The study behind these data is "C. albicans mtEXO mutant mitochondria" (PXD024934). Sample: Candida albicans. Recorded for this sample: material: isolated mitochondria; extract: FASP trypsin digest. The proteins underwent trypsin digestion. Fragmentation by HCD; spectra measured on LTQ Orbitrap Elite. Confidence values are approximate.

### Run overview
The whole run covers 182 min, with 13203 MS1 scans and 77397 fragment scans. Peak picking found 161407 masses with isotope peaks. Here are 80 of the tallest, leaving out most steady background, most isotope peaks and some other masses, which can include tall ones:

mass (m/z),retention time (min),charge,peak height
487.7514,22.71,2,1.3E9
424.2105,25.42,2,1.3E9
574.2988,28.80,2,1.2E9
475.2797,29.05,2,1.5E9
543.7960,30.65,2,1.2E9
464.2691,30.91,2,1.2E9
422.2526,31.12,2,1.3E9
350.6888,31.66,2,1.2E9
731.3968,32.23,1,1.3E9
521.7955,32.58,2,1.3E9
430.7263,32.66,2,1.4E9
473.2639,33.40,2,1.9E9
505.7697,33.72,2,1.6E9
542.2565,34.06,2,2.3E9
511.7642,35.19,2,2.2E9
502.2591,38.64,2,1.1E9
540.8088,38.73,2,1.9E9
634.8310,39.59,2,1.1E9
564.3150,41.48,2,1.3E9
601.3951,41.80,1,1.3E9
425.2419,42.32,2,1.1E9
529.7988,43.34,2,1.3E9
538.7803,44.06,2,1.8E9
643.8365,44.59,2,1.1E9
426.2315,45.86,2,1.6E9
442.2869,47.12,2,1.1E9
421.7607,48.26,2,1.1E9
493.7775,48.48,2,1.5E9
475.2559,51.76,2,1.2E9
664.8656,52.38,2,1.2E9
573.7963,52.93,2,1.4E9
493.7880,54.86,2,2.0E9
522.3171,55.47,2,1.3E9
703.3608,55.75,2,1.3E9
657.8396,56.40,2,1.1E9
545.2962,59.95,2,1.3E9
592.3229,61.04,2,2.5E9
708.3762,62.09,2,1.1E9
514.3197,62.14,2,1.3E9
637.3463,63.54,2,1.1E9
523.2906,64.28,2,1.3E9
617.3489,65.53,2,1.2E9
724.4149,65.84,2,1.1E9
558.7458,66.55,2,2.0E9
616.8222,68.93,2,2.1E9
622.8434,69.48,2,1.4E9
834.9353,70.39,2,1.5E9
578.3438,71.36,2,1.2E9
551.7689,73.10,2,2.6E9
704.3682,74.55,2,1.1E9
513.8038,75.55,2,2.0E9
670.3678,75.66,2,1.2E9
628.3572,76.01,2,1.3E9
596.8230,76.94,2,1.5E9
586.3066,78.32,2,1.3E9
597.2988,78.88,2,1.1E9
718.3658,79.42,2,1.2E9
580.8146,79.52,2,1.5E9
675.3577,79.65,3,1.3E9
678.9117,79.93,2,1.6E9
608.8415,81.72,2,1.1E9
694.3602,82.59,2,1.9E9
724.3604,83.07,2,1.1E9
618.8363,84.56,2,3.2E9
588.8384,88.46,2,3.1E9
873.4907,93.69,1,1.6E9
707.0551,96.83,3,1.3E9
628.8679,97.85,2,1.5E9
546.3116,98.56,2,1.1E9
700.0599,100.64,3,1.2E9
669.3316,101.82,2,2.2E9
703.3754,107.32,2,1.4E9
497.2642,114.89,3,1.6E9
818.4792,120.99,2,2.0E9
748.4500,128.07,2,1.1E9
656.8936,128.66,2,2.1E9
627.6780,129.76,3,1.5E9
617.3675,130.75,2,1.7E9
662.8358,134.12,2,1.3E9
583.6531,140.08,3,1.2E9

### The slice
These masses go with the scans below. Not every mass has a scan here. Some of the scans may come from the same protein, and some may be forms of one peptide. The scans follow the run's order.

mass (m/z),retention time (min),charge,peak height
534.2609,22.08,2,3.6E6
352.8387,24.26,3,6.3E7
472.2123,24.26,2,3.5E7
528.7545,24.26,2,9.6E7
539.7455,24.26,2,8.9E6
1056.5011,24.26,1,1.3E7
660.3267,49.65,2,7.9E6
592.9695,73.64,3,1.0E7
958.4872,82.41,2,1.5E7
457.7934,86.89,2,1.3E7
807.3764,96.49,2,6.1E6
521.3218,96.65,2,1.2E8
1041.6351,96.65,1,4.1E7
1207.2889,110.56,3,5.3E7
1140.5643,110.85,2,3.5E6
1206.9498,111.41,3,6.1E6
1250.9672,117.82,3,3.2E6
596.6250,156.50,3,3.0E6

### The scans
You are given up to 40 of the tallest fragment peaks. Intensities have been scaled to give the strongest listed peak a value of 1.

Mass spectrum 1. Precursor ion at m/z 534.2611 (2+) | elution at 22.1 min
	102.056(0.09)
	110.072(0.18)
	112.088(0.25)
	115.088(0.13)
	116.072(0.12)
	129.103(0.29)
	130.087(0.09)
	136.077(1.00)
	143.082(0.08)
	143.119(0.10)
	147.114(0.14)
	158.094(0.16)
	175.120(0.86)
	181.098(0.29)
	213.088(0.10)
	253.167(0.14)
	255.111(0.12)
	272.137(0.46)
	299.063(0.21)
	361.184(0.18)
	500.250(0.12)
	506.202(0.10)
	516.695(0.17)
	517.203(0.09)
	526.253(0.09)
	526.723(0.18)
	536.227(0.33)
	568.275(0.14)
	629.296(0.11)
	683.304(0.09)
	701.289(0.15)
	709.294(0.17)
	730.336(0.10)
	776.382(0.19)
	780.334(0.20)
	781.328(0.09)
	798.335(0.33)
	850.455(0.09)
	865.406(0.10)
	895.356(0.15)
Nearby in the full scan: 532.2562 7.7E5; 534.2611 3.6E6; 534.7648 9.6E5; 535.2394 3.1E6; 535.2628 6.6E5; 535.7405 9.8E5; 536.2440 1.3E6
Peptide: LRDDETYR (prob. 0.99)
Ions assigned:
175.120  y1 +R
568.275  y4 +ETY
683.304  y5 +D
798.335  y6 +D
500.250  b4
629.296  b5 +E
730.336  b6 +T
158.094  y1-NH3
780.334  y6-H2O
253.167  b2-NH3
102.056  imm E
112.088  imm R-NH3
136.077  imm Y

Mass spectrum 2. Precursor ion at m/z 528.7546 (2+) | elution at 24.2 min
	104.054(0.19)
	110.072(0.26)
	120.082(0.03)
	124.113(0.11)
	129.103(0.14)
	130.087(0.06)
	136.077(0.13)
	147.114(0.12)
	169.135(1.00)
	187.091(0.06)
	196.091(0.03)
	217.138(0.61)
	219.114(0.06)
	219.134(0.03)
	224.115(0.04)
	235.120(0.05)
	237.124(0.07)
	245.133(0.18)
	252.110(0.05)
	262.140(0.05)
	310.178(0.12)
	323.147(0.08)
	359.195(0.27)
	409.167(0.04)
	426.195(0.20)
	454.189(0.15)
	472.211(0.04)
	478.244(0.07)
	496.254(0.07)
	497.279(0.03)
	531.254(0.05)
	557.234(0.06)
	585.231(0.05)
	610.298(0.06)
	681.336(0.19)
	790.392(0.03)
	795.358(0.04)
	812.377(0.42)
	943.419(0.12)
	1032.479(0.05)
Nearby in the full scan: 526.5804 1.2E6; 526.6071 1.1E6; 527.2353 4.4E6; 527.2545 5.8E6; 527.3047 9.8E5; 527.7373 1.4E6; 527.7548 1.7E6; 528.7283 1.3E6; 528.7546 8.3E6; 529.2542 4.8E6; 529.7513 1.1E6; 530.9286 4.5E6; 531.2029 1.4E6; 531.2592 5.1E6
Peptide: LMMANHPDK (prob. 0.99)
Ions assigned:
147.114  y1 +K
262.140  y2 +D
359.195  y3 +P
496.254  y4 +H
610.298  y5 +N
681.336  y6 +A
812.377  y7 +M
943.419  y8 +M
472.211  y8++
245.133  b2 +LM
129.103  y1-H2O
130.087  y1-NH3
478.244  y4-H2O
217.138  a2
224.115  internal NH-CO
235.120  internal HP
252.110  internal NH
323.147  internal ANH
454.189  internal MANH
104.054  imm M
110.072  imm H

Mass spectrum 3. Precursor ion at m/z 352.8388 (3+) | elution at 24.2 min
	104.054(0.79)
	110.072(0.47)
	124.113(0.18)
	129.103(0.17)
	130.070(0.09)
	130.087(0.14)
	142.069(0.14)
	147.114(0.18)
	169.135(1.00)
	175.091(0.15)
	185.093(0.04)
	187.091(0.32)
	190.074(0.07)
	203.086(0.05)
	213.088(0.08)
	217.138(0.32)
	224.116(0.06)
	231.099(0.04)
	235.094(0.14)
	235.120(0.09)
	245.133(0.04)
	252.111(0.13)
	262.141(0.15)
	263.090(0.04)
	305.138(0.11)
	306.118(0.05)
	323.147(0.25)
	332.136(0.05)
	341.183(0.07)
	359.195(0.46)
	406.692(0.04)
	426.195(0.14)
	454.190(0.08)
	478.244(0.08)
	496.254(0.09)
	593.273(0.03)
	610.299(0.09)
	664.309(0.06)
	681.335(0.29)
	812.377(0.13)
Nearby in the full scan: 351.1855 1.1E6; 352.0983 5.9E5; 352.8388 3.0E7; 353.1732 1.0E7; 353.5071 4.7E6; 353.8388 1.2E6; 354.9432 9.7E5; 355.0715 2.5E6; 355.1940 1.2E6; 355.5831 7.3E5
The same neutral mass as scan 2, at another charge and at about the same time. The peaks in common include scan 2's b2, y1, y2, y3, y4, y5, y6 and y7.
Peptide: LMMANHPDK (prob. 0.99)
Ions assigned:
147.114  y1 +K
262.141  y2 +D
359.195  y3 +P
496.254  y4 +H
610.299  y5 +N
681.335  y6 +A
812.377  y7 +M
406.692  y7++
245.133  b2 +LM
129.103  y1-H2O
130.087  y1-NH3
341.183  y3-H2O
478.244  y4-H2O
593.273  y5-NH3
664.309  y6-NH3
217.138  a2
175.091  internal MA-CO
185.093  internal PD-CO
203.086  internal MA
213.088  internal PD
224.116  internal NH-CO
235.094  internal MM-CO
235.120  internal HP
252.111  internal NH
263.090  internal MM
323.147  internal ANH
454.190  internal MANH
104.054  imm M
110.072  imm H

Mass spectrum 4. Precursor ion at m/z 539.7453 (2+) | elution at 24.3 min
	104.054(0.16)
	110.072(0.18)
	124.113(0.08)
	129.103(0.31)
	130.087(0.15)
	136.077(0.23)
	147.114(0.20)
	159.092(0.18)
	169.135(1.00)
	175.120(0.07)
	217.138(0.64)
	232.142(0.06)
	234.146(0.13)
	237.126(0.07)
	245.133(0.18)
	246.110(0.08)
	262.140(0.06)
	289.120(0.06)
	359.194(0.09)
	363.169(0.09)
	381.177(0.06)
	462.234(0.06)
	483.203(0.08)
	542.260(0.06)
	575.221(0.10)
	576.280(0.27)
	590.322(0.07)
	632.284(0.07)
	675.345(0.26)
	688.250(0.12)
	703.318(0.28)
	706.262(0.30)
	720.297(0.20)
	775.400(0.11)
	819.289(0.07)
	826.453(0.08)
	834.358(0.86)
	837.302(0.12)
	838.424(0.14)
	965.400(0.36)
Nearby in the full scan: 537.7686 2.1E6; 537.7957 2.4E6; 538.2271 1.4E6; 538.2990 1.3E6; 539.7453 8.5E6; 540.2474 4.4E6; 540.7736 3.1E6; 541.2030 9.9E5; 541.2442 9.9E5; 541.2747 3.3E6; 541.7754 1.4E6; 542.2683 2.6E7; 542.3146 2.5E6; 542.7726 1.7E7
Peptide: none found

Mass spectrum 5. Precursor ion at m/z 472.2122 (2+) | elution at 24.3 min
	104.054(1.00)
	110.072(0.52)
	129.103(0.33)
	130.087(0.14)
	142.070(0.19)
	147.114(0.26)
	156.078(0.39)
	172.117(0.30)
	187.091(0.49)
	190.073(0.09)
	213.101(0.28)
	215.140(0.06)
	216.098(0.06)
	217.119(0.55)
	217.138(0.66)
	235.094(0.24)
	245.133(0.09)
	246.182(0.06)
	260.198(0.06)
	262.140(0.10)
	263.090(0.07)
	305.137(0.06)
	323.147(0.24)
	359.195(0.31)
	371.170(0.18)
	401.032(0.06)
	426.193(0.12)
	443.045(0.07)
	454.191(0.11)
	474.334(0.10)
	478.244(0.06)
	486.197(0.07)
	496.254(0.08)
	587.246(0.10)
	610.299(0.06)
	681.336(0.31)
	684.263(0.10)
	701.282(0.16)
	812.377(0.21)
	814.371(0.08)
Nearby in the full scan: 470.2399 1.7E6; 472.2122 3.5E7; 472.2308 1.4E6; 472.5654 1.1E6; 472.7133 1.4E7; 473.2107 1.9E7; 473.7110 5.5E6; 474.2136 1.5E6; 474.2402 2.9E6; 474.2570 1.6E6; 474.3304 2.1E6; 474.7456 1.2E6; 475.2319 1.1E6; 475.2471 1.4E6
Against scan 3, the neutral mass is about 113.08 Da lighter. The two peak together, so the shorter may have broken off the longer in the ion source. The peaks in common include that scan's y1, y2, y3, y4, y5, y6 and y7.
Peptide: MMANHPDK (prob. 0.99)
Ions assigned:
147.114  y1 +K
262.140  y2 +D
359.195  y3 +P
496.254  y4 +H
610.299  y5 +N
681.336  y6 +A
812.377  y7 +M
263.090  b2 +MM
129.103  y1-H2O
130.087  y1-NH3
478.244  y4-H2O
235.094  a2
323.147  internal ANH
454.191  internal MANH
104.054  imm M
110.072  imm H

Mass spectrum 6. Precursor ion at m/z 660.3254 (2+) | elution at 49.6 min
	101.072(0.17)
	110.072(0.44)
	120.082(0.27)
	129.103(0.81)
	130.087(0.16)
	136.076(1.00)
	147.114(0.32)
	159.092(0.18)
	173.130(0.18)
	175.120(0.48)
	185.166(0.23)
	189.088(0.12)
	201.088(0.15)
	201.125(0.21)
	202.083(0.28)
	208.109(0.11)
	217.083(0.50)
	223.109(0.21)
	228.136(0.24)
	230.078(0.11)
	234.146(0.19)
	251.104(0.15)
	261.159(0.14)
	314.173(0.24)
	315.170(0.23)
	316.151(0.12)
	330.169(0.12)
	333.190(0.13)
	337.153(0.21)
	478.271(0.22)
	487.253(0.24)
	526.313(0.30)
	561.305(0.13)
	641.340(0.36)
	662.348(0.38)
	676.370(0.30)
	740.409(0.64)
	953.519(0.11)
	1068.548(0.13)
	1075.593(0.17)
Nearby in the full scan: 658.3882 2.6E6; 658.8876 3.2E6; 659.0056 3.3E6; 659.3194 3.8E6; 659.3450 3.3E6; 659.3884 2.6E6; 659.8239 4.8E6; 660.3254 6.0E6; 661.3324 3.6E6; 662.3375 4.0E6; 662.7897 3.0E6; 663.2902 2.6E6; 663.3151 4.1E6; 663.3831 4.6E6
Peptide: YSDNVVDTLHR via the M+1 peak (prob. 0.99)
Ions assigned:
175.120  y1 +R
526.313  y4 +TLH
641.340  y5 +D
740.409  y6 +V
953.519  y8 +NV
1068.548  y9 +D
251.104  b2 +YS
223.109  a2
314.173  internal VVD
316.151  internal VDT
330.169  internal DTL
110.072  imm H
136.076  imm Y

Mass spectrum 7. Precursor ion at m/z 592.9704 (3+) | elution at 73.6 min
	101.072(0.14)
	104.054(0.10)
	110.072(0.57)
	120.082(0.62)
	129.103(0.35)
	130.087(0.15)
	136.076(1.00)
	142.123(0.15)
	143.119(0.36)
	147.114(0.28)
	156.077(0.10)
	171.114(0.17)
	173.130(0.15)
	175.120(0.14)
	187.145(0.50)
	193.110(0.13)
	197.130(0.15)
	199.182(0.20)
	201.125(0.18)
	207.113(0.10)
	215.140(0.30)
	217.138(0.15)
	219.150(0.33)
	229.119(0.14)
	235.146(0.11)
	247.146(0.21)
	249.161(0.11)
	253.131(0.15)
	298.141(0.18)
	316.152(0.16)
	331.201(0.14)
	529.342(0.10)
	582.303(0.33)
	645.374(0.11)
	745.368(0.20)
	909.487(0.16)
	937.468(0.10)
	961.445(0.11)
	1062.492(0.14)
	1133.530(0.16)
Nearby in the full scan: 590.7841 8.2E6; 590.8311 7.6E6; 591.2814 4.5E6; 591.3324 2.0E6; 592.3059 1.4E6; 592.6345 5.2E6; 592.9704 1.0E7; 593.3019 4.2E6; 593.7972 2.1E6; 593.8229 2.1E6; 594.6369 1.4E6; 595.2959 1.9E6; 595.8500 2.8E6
Peptide: ITLDSIATTDYPNSHK via the M+1 peak (prob. 0.90)
Ions assigned:
147.114  y1 +K
582.303  y5
745.368  y6 +Y
961.445  y8 +TD
1062.492  y9 +T
1133.530  y10 +A
215.140  b2 +IT
129.103  y1-H2O
130.087  y1-NH3
197.130  b2-H2O
187.145  a2
173.130  internal SI-CO
201.125  internal SI
229.119  internal LD
298.141  internal LDS-H2O
316.152  internal LDS
110.072  imm H
136.076  imm Y

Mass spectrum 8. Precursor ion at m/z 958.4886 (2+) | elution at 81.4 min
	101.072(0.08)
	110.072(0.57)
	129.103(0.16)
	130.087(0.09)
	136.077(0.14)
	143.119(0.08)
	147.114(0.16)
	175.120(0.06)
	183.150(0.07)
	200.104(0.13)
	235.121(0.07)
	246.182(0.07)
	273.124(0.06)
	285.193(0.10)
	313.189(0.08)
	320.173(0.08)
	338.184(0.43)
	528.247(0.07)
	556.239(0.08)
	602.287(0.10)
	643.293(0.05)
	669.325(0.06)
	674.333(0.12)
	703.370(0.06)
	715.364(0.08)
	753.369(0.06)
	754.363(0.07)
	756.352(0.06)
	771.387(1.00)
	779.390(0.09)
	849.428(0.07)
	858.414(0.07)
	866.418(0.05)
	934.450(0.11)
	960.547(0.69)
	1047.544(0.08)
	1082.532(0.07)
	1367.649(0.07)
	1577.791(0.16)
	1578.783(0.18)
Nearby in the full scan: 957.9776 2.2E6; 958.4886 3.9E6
Peptide: AAGIQAGSNVLYPPMNAGGK (prob. 0.90)
Ions assigned:
147.114  y1 +K
674.333  y7
771.387  y8 +P
934.450  y9 +Y
1047.544  y10 +L
200.104  b3 +AAG
313.189  b4 +I
129.103  y1-H2O
130.087  y1-NH3
754.363  y8-NH3
285.193  a4
101.072  imm Q
136.077  imm Y

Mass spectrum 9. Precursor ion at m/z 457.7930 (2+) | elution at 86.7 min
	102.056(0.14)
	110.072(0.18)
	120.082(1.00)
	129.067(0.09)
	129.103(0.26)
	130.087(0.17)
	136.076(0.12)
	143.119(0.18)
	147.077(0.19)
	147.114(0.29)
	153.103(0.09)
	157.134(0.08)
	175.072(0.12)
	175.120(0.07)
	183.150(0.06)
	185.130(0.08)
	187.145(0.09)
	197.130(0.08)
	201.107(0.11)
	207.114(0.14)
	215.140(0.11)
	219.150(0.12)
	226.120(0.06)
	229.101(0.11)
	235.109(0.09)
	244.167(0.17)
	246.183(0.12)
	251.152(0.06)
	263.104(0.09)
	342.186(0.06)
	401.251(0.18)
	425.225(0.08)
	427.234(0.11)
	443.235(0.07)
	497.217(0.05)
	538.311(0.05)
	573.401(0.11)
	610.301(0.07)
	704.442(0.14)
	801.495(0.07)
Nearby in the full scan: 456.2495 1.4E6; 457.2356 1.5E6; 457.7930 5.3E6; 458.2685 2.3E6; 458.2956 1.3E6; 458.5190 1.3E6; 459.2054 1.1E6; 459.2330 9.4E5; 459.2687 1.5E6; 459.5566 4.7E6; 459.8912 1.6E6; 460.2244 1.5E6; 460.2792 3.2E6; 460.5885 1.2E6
Peptide: IPMITIVK (prob. 0.99)
Ions assigned:
147.114  y1 +K
246.183  y2 +V
573.401  y5 +ITI
704.442  y6 +M
801.495  y7 +P
401.251  y7++
342.186  b3 +IPM
129.103  y1-H2O
130.087  y1-NH3
538.311  b5-H2O
183.150  a2
443.235  internal PMIT

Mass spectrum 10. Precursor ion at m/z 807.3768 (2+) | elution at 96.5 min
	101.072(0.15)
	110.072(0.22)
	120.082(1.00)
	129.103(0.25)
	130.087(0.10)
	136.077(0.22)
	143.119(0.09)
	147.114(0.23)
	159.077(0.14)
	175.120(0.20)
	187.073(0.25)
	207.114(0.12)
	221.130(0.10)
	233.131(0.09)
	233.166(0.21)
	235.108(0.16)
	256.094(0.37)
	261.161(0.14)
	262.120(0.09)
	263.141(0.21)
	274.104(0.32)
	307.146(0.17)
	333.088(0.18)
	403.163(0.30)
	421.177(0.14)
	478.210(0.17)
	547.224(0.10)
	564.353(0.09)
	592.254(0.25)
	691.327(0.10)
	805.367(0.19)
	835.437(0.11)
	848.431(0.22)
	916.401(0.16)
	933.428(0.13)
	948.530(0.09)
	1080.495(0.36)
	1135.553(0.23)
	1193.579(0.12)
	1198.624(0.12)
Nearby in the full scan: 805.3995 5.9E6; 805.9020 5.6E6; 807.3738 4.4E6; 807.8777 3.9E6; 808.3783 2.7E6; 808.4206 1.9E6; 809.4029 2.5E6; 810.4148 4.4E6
Peptide: DASFLFQNVNGNC(cam)K (prob. 0.99)
Ions assigned:
147.114  y1 +K
307.146  y2 +C(cam)
478.210  y4 +GN
592.254  y5 +N
691.327  y6 +V
805.367  y7 +N
933.428  y8 +Q
1080.495  y9 +F
187.073  b2 +DA
274.104  b3 +S
421.177  b4 +F
129.103  y1-H2O
130.087  y1-NH3
916.401  y8-NH3
256.094  b3-H2O
403.163  b4-H2O
159.077  a2
207.114  internal SF-CO
233.166  internal FL-CO
235.108  internal SF
261.161  internal FL
101.072  imm Q
120.082  imm F

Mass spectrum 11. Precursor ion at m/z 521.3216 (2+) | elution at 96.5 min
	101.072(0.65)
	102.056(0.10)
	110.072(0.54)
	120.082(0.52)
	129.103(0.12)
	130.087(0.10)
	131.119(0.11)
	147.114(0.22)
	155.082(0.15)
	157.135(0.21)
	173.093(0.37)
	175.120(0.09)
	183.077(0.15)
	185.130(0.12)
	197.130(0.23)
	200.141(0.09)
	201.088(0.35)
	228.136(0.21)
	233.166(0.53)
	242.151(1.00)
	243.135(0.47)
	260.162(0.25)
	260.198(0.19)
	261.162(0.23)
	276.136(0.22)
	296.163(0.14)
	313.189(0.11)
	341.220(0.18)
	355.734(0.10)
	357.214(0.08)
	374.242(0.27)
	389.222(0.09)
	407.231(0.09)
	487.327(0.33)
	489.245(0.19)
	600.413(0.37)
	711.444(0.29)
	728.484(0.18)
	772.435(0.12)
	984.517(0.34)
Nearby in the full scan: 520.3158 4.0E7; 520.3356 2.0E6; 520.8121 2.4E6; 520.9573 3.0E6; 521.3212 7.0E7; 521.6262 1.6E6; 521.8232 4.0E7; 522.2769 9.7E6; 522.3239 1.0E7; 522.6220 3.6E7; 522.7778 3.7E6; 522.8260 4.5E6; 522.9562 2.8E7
Peptide: EALQILNLK (prob. 0.99)
Ions assigned:
147.114  y1 +K
260.198  y2 +L
374.242  y3 +N
487.327  y4 +L
600.413  y5 +I
201.088  b2 +EA
129.103  y1-H2O
130.087  y1-NH3
357.214  y3-NH3
711.444  y6-NH3
183.077  b2-H2O
296.163  b3-H2O
102.056  a1
173.093  a2
313.189  internal ALQ
341.220  internal ILN
101.072  imm Q

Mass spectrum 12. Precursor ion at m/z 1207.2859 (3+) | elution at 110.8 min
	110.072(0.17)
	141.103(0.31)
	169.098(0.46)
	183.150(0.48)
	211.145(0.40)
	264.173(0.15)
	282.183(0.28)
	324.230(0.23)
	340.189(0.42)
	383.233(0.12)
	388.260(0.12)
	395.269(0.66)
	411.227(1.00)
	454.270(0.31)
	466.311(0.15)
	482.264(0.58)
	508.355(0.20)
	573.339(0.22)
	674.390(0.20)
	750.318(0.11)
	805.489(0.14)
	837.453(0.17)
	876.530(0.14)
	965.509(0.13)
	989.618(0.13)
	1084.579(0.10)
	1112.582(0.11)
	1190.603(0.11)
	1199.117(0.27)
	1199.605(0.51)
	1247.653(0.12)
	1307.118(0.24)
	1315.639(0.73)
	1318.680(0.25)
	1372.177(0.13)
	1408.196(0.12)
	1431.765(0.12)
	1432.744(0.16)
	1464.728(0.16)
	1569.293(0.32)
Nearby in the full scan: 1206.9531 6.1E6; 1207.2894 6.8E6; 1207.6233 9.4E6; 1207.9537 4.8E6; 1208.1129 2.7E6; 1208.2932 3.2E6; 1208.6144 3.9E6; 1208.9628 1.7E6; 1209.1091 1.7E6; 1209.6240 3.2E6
Peptide: APLEAPILAIPGENNTHQQQQQQFQYTGQLQK via the M+1 peak (prob. 0.80)
Ions assigned:
388.260  y3 +LQK
573.339  y5 +GQ
674.390  y6 +T
837.453  y7 +Y
965.509  y8 +Q
1112.582  y9 +F
1315.639  y22++
1372.177  y23++ +I
1569.293  y27++
169.098  b2 +AP
282.183  b3 +L
411.227  b4 +E
482.264  b5 +A
805.489  b8 +PIL
876.530  b9 +A
989.618  b10 +I
1307.118  y22-NH3++
264.173  b3-H2O
1318.680  b24-H2O++
1464.728  b26-NH3++
141.103  a2
383.233  a4
454.270  a5
183.150  internal PL-CO
211.145  internal PL
324.230  internal PIL
340.189  internal PLE
395.269  internal APIL
508.355  internal PILAI
110.072  imm H

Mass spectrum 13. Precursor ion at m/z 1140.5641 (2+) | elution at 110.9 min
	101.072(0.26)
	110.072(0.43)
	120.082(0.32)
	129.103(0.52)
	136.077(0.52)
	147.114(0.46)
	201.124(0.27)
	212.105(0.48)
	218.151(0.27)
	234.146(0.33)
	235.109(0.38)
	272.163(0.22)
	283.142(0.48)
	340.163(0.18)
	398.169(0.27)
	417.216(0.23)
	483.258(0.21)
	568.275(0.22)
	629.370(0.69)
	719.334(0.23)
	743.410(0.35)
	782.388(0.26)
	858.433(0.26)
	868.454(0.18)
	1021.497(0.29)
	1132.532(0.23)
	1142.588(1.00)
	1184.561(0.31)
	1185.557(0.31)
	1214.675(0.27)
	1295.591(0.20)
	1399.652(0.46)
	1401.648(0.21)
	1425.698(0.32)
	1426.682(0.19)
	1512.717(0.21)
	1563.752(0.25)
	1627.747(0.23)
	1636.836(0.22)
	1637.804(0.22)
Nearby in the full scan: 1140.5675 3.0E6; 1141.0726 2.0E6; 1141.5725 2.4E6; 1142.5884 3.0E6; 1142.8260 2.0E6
Peptide: LSLGPNADLSQYYDNPNALSK (prob. 0.99)
Ions assigned:
147.114  y1 +K
234.146  y2 +S
629.370  y6
743.410  y7 +N
858.433  y8 +D
1021.497  y9 +Y
1184.561  y10 +Y
1399.652  y12 +SQ
1512.717  y13 +L
1627.747  y14 +D
201.124  b2 +LS
129.103  y1-H2O
1295.591  y11-NH3
272.163  internal ALS
283.142  internal PNA
340.163  internal GPNA
398.169  internal PNAD
483.258  internal PNALS
101.072  imm Q
136.077  imm Y
1185.557  y10 M+1

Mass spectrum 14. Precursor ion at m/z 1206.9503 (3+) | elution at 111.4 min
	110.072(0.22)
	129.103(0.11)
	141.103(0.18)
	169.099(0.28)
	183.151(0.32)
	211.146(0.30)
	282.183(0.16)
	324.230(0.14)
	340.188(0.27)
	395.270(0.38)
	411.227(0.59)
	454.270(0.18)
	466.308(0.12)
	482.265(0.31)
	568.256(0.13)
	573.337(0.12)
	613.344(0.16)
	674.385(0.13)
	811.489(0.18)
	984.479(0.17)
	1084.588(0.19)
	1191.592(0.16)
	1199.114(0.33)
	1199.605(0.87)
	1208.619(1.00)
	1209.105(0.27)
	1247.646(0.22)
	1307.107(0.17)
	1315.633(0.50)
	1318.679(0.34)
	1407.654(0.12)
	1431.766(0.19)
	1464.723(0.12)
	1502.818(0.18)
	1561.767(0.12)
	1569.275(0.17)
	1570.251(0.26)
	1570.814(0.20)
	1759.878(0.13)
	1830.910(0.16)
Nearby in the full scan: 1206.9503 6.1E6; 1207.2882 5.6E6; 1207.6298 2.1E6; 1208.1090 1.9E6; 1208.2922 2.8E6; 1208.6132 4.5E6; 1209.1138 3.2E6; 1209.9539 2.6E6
Peptide: APLEAPILAIPGENNTHQQQQQQFQYTGQLQK (prob. 0.90)
Ions assigned:
573.337  y5
674.385  y6 +T
1315.633  y22++
1569.275  y27++
169.099  b2 +AP
282.183  b3 +L
411.227  b4 +E
482.265  b5 +A
129.103  y1-H2O
1307.107  y22-NH3++
1318.679  b24-H2O++
1464.723  b26-NH3++
141.103  a2
454.270  a5
324.230  internal PIL
340.188  internal PLE
395.270  internal APIL
110.072  imm H

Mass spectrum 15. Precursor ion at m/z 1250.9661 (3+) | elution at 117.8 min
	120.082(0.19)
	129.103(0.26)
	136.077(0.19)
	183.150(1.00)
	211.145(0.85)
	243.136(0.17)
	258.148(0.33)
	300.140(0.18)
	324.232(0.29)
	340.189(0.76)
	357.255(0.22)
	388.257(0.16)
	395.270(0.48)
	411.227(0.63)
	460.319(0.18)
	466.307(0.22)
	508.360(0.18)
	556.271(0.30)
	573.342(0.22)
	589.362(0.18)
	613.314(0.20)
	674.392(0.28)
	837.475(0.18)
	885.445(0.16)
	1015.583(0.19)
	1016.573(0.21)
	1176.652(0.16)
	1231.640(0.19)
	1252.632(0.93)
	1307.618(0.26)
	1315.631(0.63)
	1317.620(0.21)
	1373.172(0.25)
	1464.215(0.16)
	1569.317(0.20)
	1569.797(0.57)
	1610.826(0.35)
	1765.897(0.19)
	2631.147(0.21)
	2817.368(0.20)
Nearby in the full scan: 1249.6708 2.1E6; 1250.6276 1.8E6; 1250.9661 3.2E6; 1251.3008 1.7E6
Peptide: MAPLEAPILAIPGENNTHQQQQQQFQYTGQLQK via the M+1 peak (prob. 0.60)
Ions assigned:
388.257  y3 +LQK
573.342  y5 +GQ
674.392  y6 +T
1315.631  y22++
1464.215  y25++ +LAI
1569.317  y27++ +PI
300.140  b3 +MAP
613.314  b6 +LEA
129.103  y1-H2O
258.148  y2-NH3
1765.897  y31-NH3++
324.232  internal PIL
340.189  internal PLE
395.270  internal APIL
411.227  internal APLE
120.082  imm F
136.077  imm Y

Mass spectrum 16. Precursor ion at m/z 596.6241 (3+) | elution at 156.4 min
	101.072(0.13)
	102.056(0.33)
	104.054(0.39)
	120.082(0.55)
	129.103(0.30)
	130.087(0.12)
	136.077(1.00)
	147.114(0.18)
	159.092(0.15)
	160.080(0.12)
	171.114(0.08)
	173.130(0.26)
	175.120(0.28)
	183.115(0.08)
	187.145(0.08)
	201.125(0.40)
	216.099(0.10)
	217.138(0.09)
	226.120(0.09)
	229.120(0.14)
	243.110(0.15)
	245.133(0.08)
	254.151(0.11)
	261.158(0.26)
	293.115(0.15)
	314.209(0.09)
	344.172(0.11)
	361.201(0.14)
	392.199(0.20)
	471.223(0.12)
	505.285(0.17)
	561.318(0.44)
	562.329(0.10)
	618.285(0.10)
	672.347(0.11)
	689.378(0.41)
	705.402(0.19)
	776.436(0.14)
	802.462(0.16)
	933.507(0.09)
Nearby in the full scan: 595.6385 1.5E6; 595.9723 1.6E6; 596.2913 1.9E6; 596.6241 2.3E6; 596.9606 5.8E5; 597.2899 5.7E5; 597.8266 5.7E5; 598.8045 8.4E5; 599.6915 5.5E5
Peptide: MTSLEYEMLQSIWR via the M+1 peak (prob. 0.90)
Ions assigned:
175.120  y1 +R
361.201  y2 +W
561.318  y4 +SI
689.378  y5 +Q
802.462  y6 +L
933.507  y7 +M
344.172  y2-NH3
672.347  y5-NH3
101.072  imm Q
102.056  imm E
104.054  imm M
136.077  imm Y
159.092  imm W

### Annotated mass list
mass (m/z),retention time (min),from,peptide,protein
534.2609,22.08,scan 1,LRDDETYR,CHS3
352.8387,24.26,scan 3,LMMANHPDK,PAM18
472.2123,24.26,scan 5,MMANHPDK,PAM18
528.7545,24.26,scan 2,LMMANHPDK,PAM18
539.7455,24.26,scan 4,unknown,-
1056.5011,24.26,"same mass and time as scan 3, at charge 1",LMMANHPDK,PAM18
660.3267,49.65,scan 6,YSDNVVDTLHR via the M+1 peak,CHS3
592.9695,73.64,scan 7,ITLDSIATTDYPNSHK via the M+1 peak,CHS3
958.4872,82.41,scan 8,AAGIQAGSNVLYPPMNAGGK,CHS3
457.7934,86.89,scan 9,IPMITIVK,CHS3
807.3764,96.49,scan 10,DASFLFQNVNGNC(cam)K,CHS3
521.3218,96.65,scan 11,EALQILNLK,PAM18
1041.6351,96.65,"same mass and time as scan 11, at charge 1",EALQILNLK,PAM18
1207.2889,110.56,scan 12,APLEAPILAIPGENNTHQQQQQQFQYTGQLQK via the M+1 peak (uncertain),"PAM18, if the peptide is right"
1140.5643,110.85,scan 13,LSLGPNADLSQYYDNPNALSK,CHS3
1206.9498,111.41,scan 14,APLEAPILAIPGENNTHQQQQQQFQYTGQLQK,PAM18
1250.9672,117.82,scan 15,MAPLEAPILAIPGENNTHQQQQQQFQYTGQLQK via the M+1 peak (uncertain),"PAM18, if the peptide is right"
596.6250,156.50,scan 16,MTSLEYEMLQSIWR via the M+1 peak,CHS3

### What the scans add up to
- Scans 1, 6, 7, 8, 9, 10, 13 and 16: 8 peptides of Chitin synthase 3 (CHS3, P30573). These scans cover residues 260-293, 403-410, 541-561, 680-695, 772-779, 816-829 and 945-955 of its 1213 residues.
- Scans 2, 3, 5, 11 and 14: 4 peptides of Mitochondrial import inner membrane translocase subunit TIM14 (PAM18, Q59SI2). These scans cover residues 2-33, 99-107 and 123-131 of its 157 residues. Scans 12 and 15 may belong here too.